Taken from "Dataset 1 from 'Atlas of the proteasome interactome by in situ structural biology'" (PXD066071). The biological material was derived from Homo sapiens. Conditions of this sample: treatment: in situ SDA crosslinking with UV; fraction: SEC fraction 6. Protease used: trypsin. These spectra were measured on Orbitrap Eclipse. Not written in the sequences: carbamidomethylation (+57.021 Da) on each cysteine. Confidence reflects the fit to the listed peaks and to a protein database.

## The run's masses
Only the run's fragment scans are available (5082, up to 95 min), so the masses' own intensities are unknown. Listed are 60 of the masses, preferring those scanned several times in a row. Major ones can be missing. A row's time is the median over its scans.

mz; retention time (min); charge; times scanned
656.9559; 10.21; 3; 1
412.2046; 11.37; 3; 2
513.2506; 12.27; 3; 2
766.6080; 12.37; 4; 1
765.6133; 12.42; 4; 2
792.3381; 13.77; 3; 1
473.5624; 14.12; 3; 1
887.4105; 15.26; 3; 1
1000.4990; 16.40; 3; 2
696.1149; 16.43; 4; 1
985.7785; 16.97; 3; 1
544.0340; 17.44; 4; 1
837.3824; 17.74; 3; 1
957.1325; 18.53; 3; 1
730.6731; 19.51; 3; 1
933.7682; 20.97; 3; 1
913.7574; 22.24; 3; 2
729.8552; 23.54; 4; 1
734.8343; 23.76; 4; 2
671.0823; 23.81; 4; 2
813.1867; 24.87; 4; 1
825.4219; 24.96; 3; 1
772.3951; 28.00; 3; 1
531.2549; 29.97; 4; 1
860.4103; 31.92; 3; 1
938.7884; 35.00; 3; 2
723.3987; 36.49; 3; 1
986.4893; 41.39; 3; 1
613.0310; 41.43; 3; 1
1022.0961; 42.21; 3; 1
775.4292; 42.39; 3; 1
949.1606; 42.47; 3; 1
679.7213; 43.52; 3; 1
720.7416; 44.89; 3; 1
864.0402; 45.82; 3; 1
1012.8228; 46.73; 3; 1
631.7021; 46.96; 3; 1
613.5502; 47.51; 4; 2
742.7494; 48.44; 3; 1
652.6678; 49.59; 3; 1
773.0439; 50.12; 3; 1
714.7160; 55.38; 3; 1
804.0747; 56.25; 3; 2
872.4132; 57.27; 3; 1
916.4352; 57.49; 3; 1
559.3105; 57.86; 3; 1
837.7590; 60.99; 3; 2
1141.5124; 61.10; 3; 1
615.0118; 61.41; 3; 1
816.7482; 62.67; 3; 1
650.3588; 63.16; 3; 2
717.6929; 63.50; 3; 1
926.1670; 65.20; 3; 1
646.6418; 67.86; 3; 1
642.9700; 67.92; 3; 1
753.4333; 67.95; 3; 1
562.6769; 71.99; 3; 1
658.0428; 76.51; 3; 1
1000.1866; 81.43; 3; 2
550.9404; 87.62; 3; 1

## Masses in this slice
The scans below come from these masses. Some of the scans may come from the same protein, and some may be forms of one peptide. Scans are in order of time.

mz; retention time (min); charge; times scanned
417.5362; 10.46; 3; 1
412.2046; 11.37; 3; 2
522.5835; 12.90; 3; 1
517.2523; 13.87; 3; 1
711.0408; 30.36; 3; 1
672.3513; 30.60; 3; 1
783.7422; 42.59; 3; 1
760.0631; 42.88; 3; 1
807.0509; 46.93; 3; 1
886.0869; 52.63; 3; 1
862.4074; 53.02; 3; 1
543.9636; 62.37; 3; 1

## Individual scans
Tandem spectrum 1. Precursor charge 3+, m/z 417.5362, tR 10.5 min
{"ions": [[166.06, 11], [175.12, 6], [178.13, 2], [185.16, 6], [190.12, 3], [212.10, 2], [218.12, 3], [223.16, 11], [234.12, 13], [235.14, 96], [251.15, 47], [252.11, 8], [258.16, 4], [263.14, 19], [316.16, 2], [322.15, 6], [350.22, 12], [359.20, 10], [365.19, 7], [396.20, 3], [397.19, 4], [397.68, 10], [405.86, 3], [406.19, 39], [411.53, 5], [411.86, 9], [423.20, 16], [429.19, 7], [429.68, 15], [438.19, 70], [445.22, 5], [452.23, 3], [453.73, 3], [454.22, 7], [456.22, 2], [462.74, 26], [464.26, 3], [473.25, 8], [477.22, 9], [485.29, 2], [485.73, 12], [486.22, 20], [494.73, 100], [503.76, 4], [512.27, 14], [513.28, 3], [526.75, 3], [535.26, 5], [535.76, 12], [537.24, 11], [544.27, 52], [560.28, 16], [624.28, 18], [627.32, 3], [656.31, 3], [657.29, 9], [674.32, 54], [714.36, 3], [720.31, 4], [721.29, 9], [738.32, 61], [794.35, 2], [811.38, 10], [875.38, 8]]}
Fragment ions:
y1	175.12
y2	322.15
y3	423.20
y3++	212.10
y4	537.24
y5	624.28
y6	738.32
y7	875.38
y7++	438.19
y8++	494.73
y9++	544.27
b2	263.14
b4	513.28
b5	627.32
b6	714.36
y2-CH4SO	258.16
y3-CH4SO	359.20
y4-CH4SO	473.25
y5-CH4SO	560.28
y6-CH4SO	674.32
y6-H2O	720.31
y6-NH3	721.29
y7-H2O++	429.19
y7-NH3++	429.68
y8-CH4SO++	462.74
y8-H2O++	485.73
y8-NH3++	486.22
y9-CH4SO++	512.27
y9-H2O++	535.26
y9-NH3++	535.76
b7-NH3	811.38
b7-NH3++	406.19
b8-H2O++	456.22
a2	235.14
a4	485.29
parent-CH4SO+++	396.20
parent-H2O+++	411.53
parent-NH3+++	411.86
int. LH-CO	223.16
int. LH	251.15
int. HN	252.11
int. VLH	350.22
int. LHN	365.19
int. LHNS	452.23
int. VLHN	464.26
Rank 1: YVLHNSNTM(ox)R
Est. probability: 99%
Other contenders: none
Protein: 26S proteasome non-ATPase regulatory subunit 2 (PSMD2, Q13200)

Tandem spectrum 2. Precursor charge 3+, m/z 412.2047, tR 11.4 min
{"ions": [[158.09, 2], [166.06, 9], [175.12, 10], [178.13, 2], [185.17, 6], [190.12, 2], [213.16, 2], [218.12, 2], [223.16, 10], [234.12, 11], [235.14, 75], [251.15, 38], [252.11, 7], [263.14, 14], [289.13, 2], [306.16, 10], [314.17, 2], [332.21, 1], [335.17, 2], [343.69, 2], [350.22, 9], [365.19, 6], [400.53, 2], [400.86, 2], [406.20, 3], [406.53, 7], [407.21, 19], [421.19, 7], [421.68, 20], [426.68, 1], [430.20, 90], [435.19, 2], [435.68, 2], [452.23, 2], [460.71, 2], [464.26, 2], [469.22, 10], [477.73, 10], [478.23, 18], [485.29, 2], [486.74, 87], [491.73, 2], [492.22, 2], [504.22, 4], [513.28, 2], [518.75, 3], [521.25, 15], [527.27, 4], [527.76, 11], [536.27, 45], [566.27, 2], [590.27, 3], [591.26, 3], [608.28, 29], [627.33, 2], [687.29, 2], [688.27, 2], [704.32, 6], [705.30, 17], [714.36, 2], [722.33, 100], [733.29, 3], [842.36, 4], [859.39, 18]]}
Relative to scan 1, the neutral mass is about 15.99 Da lighter. The peaks in common include that scan's b2, b4, b5, b6 and y1. Shifted by that mass: that scan's y2 to 306.16, y3 to 407.21, y4 to 521.25, y5 to 608.28, y6 to 722.33.
Fragment ions:
y1	175.12
y2	306.16
y3	407.21
y4	521.25
y5	608.28
y6	722.33
y7	859.39
y7++	430.20
y8++	486.74
y9++	536.27
b2	263.14
b4	513.28
b5	627.33
b5++	314.17
b6	714.36
y1-NH3	158.09
y2-NH3	289.13
y4-NH3	504.22
y5-H2O	590.27
y5-NH3	591.26
y6-H2O	704.32
y6-NH3	705.30
y7-NH3	842.36
y7-H2O++	421.19
y7-NH3++	421.68
y8-H2O++	477.73
y8-NH3++	478.23
y9-H2O++	527.27
y9-NH3++	527.76
a2	235.14
a4	485.29
parent-H2O+++	406.20
parent-NH3+++	406.53
int. VL-CO	185.17
int. VL	213.16
int. LH-CO	223.16
int. LH	251.15
int. HN	252.11
int. VLH	350.22
int. LHN	365.19
int. LHNS	452.23
int. VLHN	464.26
Rank 1: YVLHNSNTMR
Est. probability: 99%
Other contenders: none
Protein: 26S proteasome non-ATPase regulatory subunit 2 (PSMD2, Q13200)

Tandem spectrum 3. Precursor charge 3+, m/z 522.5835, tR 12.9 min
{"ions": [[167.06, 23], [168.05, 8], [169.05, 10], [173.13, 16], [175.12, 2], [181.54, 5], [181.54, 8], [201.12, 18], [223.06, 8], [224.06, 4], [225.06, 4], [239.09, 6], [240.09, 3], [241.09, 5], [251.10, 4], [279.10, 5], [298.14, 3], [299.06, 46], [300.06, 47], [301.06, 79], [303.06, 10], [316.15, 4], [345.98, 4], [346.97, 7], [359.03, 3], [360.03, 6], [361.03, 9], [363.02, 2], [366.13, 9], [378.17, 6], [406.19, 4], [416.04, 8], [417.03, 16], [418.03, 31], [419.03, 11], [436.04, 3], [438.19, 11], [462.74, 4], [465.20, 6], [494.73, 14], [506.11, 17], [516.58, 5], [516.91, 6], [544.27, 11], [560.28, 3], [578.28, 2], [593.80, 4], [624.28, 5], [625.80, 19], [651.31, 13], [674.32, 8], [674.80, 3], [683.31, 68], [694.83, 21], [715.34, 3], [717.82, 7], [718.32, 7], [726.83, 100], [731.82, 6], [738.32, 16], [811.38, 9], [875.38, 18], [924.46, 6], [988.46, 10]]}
Relative to scan 1, the neutral mass is about 315.14 Da heavier. Recurring here: that scan's y1, y5, y6, y7, y7++, y8++ and y9++. Moved by the same mass: scan 1's b2 to 578.28 (b5 here).
Fragment ions:
y1	175.12
y5	624.28
y6	738.32
y7	875.38
y7++	438.19
y8	988.46
y8++	494.73
y9++	544.27
y10++	625.80
y11++	683.31
y12++	726.83
b2	201.12
b3	316.15
b5	578.28
y5-CH4SO	560.28
y6-CH4SO	674.32
y7-CH4SO	811.38
y7-CH4SO++	406.19
y10-CH4SO++	593.80
y11-CH4SO++	651.31
y11-NH3++	674.80
y12-CH4SO++	694.83
y12-H2O++	717.82
y12-NH3++	718.32
b3-H2O	298.14
b8-H2O	924.46
b8-H2O++	462.74
a2	173.13
parent-H2O+++	516.58
int. DY-CO	251.10
int. DY	279.10
int. SDY	366.13
int. DYV	378.17
int. SDYV	465.20
parent-H2O+++ M+1	516.91
Rank 1: LSDYVLHNSNTM(ox)R
Est. probability: 99%
Other contenders: none
Protein: 26S proteasome non-ATPase regulatory subunit 2 (PSMD2, Q13200)

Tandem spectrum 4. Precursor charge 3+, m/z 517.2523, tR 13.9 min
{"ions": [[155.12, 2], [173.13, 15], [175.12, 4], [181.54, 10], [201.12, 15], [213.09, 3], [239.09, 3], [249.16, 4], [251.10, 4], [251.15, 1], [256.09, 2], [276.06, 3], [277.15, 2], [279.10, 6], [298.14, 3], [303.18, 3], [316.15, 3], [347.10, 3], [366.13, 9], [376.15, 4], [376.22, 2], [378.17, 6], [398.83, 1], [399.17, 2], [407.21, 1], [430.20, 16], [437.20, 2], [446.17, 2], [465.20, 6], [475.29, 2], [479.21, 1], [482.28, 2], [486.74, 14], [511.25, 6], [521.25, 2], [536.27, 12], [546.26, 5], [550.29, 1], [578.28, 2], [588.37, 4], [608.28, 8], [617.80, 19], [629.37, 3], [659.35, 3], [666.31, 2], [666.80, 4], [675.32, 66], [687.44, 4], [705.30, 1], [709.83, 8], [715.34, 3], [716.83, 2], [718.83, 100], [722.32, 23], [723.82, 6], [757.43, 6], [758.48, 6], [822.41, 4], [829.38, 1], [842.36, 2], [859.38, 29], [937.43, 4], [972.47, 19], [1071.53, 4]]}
Against scan 3, the neutral mass is about 15.99 Da lighter. The peaks in common include that scan's b2, b3, b5 and y1. Shifted by that mass, divided by the ion's charge: that scan's y5 to 608.28, y6 to 722.32, y7 to 859.38, y7++ to 430.20, y8 to 972.47.
Fragment ions:
y1	175.12
y3	407.21
y4	521.25
y5	608.28
y6	722.32
y7	859.38
y7++	430.20
y8	972.47
y8++	486.74
y9	1071.53
y9++	536.27
y10++	617.80
y11++	675.32
y12++	718.83
b2	201.12
b3	316.15
b4	479.21
b5	578.28
y6-NH3	705.30
y7-NH3	842.36
y11-H2O++	666.31
y11-NH3++	666.80
y12-H2O++	709.83
b3-H2O	298.14
a2	173.13
a5	550.29
parent-H2O+++	511.25
int. DY-CO	251.10
int. LH	251.15
int. DY	279.10
int. SDY	366.13
int. DYV	378.17
int. SDYV	465.20
Rank 1: LSDYVLHNSNTMR
Est. probability: 99%
Other contenders: none
Protein: 26S proteasome non-ATPase regulatory subunit 2 (PSMD2, Q13200)

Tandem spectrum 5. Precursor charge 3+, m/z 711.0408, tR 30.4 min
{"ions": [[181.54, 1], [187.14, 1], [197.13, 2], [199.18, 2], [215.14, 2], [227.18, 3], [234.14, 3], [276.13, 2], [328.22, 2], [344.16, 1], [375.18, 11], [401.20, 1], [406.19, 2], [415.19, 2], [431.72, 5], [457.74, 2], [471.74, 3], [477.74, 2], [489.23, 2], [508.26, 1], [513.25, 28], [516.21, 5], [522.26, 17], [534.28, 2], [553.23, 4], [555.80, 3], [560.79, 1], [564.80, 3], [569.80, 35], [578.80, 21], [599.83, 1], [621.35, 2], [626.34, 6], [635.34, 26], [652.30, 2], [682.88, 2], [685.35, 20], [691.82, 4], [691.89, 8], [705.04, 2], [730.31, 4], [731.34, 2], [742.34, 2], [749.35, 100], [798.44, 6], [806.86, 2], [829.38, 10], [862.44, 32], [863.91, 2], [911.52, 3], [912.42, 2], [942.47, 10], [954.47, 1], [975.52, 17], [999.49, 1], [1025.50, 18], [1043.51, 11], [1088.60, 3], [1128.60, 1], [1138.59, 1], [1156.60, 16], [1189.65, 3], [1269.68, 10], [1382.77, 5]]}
Fragment ions:
y2	234.14
y4	406.19
y5	553.23
y6	652.30
y7	749.35
y7++	375.18
y8	862.44
y8++	431.72
y9	975.52
y10	1088.60
y11	1189.65
b7	730.31
b8	829.38
b8++	415.19
b9	942.47
b9++	471.74
b10	1043.51
b10++	522.26
b11	1156.60
b11++	578.80
b12	1269.68
b12++	635.34
b13	1382.77
b13++	691.89
y5-CH4SO	489.23
y7-CH4SO	685.35
y7-H2O	731.34
y8-CH4SO	798.44
y9-CH4SO	911.52
b10-H2O	1025.50
b10-H2O++	513.25
b11-H2O	1138.59
b11-H2O++	569.80
b12-H2O++	626.34
b13-H2O++	682.88
a11	1128.60
parent-H2O+++	705.04
int. LT-CO	187.14
int. PV	197.13
int. LL-CO	199.18
int. LT	215.14
int. LL	227.18
int. LTL	328.22
int. PVM(ox)	344.16
int. PVM(ox)GD	516.21
Rank 1: AGSNREDVLTLLLPVM(ox)GDSK
Est. probability: 99%
Other contenders: none
Protein: 26S proteasome non-ATPase regulatory subunit 2 (PSMD2, Q13200)

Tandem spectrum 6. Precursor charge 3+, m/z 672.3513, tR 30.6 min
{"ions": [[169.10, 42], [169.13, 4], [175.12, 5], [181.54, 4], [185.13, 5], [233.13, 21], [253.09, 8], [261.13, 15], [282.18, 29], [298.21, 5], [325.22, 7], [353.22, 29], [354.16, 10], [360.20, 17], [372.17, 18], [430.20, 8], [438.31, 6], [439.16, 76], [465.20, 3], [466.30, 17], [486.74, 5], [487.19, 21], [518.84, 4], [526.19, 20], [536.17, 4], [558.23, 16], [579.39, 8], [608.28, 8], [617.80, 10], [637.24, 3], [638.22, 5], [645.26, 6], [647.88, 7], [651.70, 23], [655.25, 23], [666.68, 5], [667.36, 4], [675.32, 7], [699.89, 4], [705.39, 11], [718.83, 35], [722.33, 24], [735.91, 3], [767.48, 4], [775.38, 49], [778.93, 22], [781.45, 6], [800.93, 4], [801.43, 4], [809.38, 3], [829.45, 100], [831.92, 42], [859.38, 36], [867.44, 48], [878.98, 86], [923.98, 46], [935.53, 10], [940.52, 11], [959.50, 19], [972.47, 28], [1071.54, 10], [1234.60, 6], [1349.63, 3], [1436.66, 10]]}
Relative to scan 4, the neutral mass is about 465.30 Da heavier. Shared peaks include scan 4's y7, y7++, y8, y8++, y9, y10++, y11++ and y12++. Shifted by that mass: scan 4's b3 to 781.45 (b8 here).
Fragment ions:
y1	175.12
y4++	261.13
y5	608.28
y6	722.33
y7	859.38
y7++	430.20
y8	972.47
y8++	486.74
y9	1071.54
y10	1234.60
y10++	617.80
y11	1349.63
y11++	675.32
y12	1436.66
y12++	718.83
y13++	775.38
y14++	831.92
y15++	867.44
y16++	923.98
y17++	959.50
b2	169.10
b3	282.18
b4	353.22
b5	466.30
b6	579.39
b8	781.45
a4	325.22
a5	438.31
parent-NH3+++	666.68
int. AL	185.13
int. LAL	298.21
int. SDYV	465.20
Rank 1: PALALLSDYVLHNSNTMR
Est. probability: 99%
Other contenders: none
Protein: 26S proteasome non-ATPase regulatory subunit 2 (PSMD2, Q13200)

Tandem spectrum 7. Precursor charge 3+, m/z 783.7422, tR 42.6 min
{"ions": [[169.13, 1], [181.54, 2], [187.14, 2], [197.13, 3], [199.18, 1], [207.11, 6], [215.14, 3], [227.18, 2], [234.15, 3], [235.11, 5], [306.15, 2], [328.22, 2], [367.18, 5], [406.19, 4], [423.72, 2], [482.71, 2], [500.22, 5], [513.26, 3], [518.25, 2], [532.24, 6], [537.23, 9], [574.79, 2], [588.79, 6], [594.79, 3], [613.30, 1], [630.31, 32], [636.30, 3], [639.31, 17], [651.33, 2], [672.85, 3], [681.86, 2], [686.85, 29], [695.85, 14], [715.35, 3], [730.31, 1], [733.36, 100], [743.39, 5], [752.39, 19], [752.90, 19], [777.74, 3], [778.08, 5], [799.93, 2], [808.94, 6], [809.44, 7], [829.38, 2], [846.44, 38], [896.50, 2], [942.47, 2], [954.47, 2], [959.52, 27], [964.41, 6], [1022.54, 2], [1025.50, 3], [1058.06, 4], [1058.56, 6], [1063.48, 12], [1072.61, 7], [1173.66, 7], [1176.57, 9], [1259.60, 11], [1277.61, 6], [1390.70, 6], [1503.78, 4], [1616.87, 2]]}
Fragment ions:
y2	234.15
y4	406.19
y5	537.23
y6	636.30
y7	733.36
y7++	367.18
y8	846.44
y8++	423.72
y9	959.52
y10	1072.61
y11	1173.66
y19++	1022.54
y20++	1058.06
b2	235.11
b3	306.15
b9	964.41
b9++	482.71
b10	1063.48
b10++	532.24
b11	1176.57
b11++	588.79
b12	1277.61
b12++	639.31
b13	1390.70
b13++	695.85
b14	1503.78
b14++	752.39
b15	1616.87
b15++	808.94
y7-H2O	715.35
b12-H2O	1259.60
b12-H2O++	630.31
b13-H2O++	686.85
b14-H2O++	743.39
b15-H2O++	799.93
a2	207.11
parent-H2O+++	777.74
int. PV-CO	169.13
int. LT-CO	187.14
int. PV	197.13
int. LL-CO	199.18
int. LT	215.14
int. LL	227.18
int. LTL	328.22
int. PVMGD	500.22
b14++ M+1	752.90
parent-H2O+++ M+1	778.08
b15++ M+1	809.44
y20++ M+1	1058.56
Rank 1: AYAGSNREDVLTLLLPVMGDSK
Est. probability: 99%
Other contenders: none
Protein: 26S proteasome non-ATPase regulatory subunit 2 (PSMD2, Q13200)

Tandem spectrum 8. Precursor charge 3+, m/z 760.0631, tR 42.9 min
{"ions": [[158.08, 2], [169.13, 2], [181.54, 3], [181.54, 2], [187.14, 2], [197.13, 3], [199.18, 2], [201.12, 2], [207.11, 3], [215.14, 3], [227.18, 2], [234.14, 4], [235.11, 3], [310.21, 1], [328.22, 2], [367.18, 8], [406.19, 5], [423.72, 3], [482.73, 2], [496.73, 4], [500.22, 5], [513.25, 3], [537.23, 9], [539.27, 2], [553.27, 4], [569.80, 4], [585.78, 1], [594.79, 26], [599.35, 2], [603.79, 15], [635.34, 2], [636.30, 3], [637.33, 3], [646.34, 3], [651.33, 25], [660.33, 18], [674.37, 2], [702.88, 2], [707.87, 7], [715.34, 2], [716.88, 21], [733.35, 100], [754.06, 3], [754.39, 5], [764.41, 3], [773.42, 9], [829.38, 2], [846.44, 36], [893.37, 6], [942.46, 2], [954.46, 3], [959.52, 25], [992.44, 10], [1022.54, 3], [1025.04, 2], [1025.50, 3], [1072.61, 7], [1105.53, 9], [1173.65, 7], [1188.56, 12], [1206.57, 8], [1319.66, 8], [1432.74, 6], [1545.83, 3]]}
Compared with scan 7, this peptide measures about 71.04 Da lighter. Shared peaks include that scan's y7, y7++, y8, y8++, y9, y10, y11 and y19++. Moved by the same mass, divided by the ion's charge: that scan's b3 to 235.11 (b2 here), b9 to 893.37 (b8 here), b10 to 992.44 (b9 here), b10++ to 496.73 (b9++ here), b11 to 1105.53 (b10 here).
Fragment ions:
y2	234.14
y4	406.19
y5	537.23
y6	636.30
y7	733.35
y7++	367.18
y8	846.44
y8++	423.72
y9	959.52
y10	1072.61
y11	1173.65
y19++	1022.54
b2	235.11
b8	893.37
b9	992.44
b9++	496.73
b10	1105.53
b10++	553.27
b11	1206.57
b11++	603.79
b12	1319.66
b12++	660.33
b13	1432.74
b13++	716.88
b14	1545.83
b14++	773.42
y7-H2O	715.34
b11-H2O	1188.56
b11-H2O++	594.79
b12-H2O++	651.33
b13-H2O++	707.87
b14-H2O++	764.41
a2	207.11
parent-H2O+++	754.06
parent-NH3+++	754.39
int. PV-CO	169.13
int. LT-CO	187.14
int. PV	197.13
int. LL-CO	199.18
int. LT	215.14
int. LL	227.18
int. LPV	310.21
int. LTL	328.22
int. PVMGD	500.22
Rank 1: YAGSNREDVLTLLLPVMGDSK
Est. probability: 99%
Other contenders: none
Protein: 26S proteasome non-ATPase regulatory subunit 2 (PSMD2, Q13200)

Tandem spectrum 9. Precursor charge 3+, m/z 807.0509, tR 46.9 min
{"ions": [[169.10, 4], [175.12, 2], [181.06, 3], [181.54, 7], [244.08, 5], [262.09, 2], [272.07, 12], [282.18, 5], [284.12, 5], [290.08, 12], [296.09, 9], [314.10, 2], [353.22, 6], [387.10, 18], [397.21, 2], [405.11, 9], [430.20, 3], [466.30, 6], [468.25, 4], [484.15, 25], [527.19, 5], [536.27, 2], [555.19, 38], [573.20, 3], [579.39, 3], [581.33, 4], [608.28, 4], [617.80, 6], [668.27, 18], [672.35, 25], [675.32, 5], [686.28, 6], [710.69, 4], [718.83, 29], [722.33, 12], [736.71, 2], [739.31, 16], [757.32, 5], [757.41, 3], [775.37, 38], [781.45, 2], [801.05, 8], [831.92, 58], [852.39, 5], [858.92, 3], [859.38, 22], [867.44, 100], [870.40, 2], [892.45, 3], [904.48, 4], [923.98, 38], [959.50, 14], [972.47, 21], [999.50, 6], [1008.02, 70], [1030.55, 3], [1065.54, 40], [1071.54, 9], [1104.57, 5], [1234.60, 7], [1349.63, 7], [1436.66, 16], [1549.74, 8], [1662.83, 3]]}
Compared with scan 6, this peptide measures about 404.10 Da heavier. Recurring here: scan 6's y11++, y12, y12++, y13++, y14++, y15++, y16++ and y17++. Moved by the same mass: that scan's b2 to 573.20 (b5 here), b3 to 686.28 (b6 here), b4 to 757.32 (b7 here), b5 to 870.40 (b8 here).
Fragment ions:
y1	175.12
y5	608.28
y6	722.33
y7	859.38
y7++	430.20
y8	972.47
y9	1071.54
y9++	536.27
y10	1234.60
y10++	617.80
y11	1349.63
y11++	675.32
y12	1436.66
y12++	718.83
y13	1549.74
y13++	775.37
y14	1662.83
y14++	831.92
y15++	867.44
y16++	923.98
y17++	959.50
y18++	1008.02
y18+++	672.35
y19++	1065.54
y19+++	710.69
b2	290.08
b3	405.11
b5	573.20
b6	686.28
b7	757.32
b8	870.40
y15-NH3++	858.92
y18-NH3++	999.50
b2-H2O	272.07
b3-H2O	387.10
b4-H2O	484.15
b5-H2O	555.19
b6-H2O	668.27
b7-H2O	739.31
b8-H2O	852.39
a2	262.09
parent-H2O+++	801.05
int. PA	169.10
int. PAL	282.18
int. DPA	284.12
int. PALA	353.22
int. DPAL	397.21
int. PALAL	466.30
int. PALALL	579.39
Rank 1: ECDPALALLSDYVLHNSNTMR
Est. probability: 99%
Other contenders: none
Protein: 26S proteasome non-ATPase regulatory subunit 2 (PSMD2, Q13200)

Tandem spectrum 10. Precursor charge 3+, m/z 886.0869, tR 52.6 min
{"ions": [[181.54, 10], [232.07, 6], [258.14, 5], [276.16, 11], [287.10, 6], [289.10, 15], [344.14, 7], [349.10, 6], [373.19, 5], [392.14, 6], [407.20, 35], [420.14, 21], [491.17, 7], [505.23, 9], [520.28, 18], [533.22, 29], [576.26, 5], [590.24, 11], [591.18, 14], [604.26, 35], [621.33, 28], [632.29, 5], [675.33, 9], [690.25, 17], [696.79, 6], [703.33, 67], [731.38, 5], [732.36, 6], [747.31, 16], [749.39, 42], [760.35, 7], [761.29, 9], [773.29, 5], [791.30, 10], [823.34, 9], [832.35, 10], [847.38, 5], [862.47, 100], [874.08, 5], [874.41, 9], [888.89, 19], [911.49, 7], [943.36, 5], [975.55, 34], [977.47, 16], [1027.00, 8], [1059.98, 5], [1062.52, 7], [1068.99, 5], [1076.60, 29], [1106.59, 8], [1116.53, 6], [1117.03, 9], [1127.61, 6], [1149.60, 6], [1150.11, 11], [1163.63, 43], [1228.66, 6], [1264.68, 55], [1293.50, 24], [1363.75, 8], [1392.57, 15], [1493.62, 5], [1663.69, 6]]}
Fragment ions:
y2	276.16
y3	407.20
y4	520.28
y5	621.33
y6	749.39
y7	862.47
y8	975.55
y9	1076.60
y10	1163.63
y11	1264.68
y12	1363.75
y18++	977.47
y19++	1027.00
y20++	1062.52
b2	232.07
b3	289.10
b4	420.14
b5	533.22
b6	604.26
b7	703.33
b8	760.35
b9	847.38
b13	1293.50
b14	1392.57
b15	1493.62
y2-H2O	258.14
y6-H2O	731.38
y6-NH3	732.36
b17-H2O	1663.69
a4	392.14
a5	505.23
a6	576.26
a7	675.33
int. NGD	287.10
int. CGM	349.10
int. GMIA	373.19
Rank 1: ACGMIAVGSCNGDVTSTILQTIMEK
Est. probability: 99%
Other contenders: none
Protein: 26S proteasome non-ATPase regulatory subunit 2 (PSMD2, Q13200)

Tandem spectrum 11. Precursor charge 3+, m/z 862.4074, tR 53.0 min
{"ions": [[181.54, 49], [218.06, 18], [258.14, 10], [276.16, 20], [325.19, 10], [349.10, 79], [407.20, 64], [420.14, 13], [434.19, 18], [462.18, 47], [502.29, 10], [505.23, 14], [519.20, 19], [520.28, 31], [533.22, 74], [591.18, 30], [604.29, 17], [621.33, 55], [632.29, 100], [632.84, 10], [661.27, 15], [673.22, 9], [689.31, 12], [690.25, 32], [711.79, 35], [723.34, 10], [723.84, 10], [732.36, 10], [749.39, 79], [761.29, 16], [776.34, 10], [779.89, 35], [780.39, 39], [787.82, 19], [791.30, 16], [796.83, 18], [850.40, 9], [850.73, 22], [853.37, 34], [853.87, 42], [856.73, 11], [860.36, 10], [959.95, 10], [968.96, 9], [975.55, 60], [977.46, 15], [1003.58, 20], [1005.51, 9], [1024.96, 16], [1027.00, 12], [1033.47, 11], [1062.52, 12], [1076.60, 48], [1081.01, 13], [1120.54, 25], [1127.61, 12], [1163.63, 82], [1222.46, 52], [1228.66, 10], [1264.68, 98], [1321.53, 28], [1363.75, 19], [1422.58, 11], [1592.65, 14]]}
Relative to scan 10, this peptide measures about 71.04 Da lighter. Recurring here: scan 10's y8, y9, y10, y11, y12, y18++, y19++ and y20++. Shifted by that mass: that scan's b3 to 218.06 (b2 here), b4 to 349.10 (b3 here), b5 to 462.18 (b4 here), b6 to 533.22 (b5 here), b7 to 632.29 (b6 here).
Fragment ions:
y2	276.16
y3	407.20
y4	520.28
y5	621.33
y6	749.39
y8	975.55
y9	1076.60
y10	1163.63
y11	1264.68
y11++	632.84
y12	1363.75
y18++	977.46
y19++	1027.00
y20++	1062.52
b2	218.06
b3	349.10
b4	462.18
b5	533.22
b6	632.29
b7	689.31
b8	776.34
b12	1222.46
b13	1321.53
b14	1422.58
y2-H2O	258.14
y5-NH3	604.29
y6-NH3	732.36
y18-NH3++	968.96
b16-H2O	1592.65
a4	434.19
a5	505.23
parent-NH3+++	856.73
Rank 1: CGMIAVGSCNGDVTSTILQTIMEK
Est. probability: 99%
Other contenders: none
Protein: 26S proteasome non-ATPase regulatory subunit 2 (PSMD2, Q13200)

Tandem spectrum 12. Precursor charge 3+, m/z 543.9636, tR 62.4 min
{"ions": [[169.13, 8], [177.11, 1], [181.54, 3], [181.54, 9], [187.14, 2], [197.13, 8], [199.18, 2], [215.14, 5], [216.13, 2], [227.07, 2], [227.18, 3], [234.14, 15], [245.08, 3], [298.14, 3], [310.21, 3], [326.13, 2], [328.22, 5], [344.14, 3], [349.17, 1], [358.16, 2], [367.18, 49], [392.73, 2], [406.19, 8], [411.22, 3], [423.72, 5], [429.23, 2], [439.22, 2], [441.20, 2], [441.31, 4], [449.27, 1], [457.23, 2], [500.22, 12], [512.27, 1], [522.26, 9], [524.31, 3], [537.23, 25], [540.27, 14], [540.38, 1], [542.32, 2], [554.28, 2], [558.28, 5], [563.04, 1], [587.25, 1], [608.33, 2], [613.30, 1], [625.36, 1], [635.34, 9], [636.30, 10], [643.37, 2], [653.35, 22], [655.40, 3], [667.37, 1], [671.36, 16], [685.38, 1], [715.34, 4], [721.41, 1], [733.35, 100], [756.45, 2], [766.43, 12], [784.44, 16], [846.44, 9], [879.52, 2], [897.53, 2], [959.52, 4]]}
Relative to scan 8, this peptide measures about 648.30 Da lighter. Shared peaks include scan 8's y4, y5, y6, y7, y7++, y8, y8++ and y9. Shifted by that mass: scan 8's b8 to 245.08 (b2 here), b9 to 344.14 (b3 here), b10 to 457.23 (b4 here), b11 to 558.28 (b5 here), b12 to 671.36 (b6 here).
Fragment ions:
y2	234.14
y3	349.17
y4	406.19
y5	537.23
y6	636.30
y7	733.35
y7++	367.18
y8	846.44
y8++	423.72
y9	959.52
b2	245.08
b3	344.14
b4	457.23
b5	558.28
b6	671.36
b7	784.44
b8	897.53
y2-H2O	216.13
y7-H2O	715.34
b2-H2O	227.07
b3-H2O	326.13
b4-H2O	439.22
b5-H2O	540.27
b6-H2O	653.35
b7-H2O	766.43
b8-H2O	879.52
a4	429.23
a6	643.37
a7	756.45
int. PV-CO	169.13
int. LT-CO	187.14
int. PV	197.13
int. LL-CO	199.18
int. LT	215.14
int. LL	227.18
int. LPV	310.21
int. LTL	328.22
int. LTLL	441.31
int. PVMGD	500.22
int. PVMGDS	587.25
Rank 1: EDVLTLLLPVMGDSK
Est. probability: 99%
Other contenders: none
Protein: 26S proteasome non-ATPase regulatory subunit 2 (PSMD2, Q13200)

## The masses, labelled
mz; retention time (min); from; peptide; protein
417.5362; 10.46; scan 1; YVLHNSNTM(ox)R; PSMD2
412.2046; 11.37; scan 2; YVLHNSNTMR; PSMD2
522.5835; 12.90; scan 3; LSDYVLHNSNTM(ox)R; PSMD2
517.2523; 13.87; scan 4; LSDYVLHNSNTMR; PSMD2
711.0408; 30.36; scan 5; AGSNREDVLTLLLPVM(ox)GDSK; PSMD2
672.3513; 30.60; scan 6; PALALLSDYVLHNSNTMR; PSMD2
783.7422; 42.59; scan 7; AYAGSNREDVLTLLLPVMGDSK; PSMD2
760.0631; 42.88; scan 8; YAGSNREDVLTLLLPVMGDSK; PSMD2
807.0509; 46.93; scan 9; ECDPALALLSDYVLHNSNTMR; PSMD2
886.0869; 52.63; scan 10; ACGMIAVGSCNGDVTSTILQTIMEK; PSMD2
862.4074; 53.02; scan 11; CGMIAVGSCNGDVTSTILQTIMEK; PSMD2
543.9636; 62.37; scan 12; EDVLTLLLPVMGDSK; PSMD2

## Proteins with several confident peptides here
- Scans 1, 2, 3, 4, 5, 6, 7, 8, 9, 10, 11 and 12: 10 peptides of 26S proteasome non-ATPase regulatory subunit 2 (PSMD2, Q13200). These scans cover residues 458-478, 488-509 and 521-545 of its 908 residues.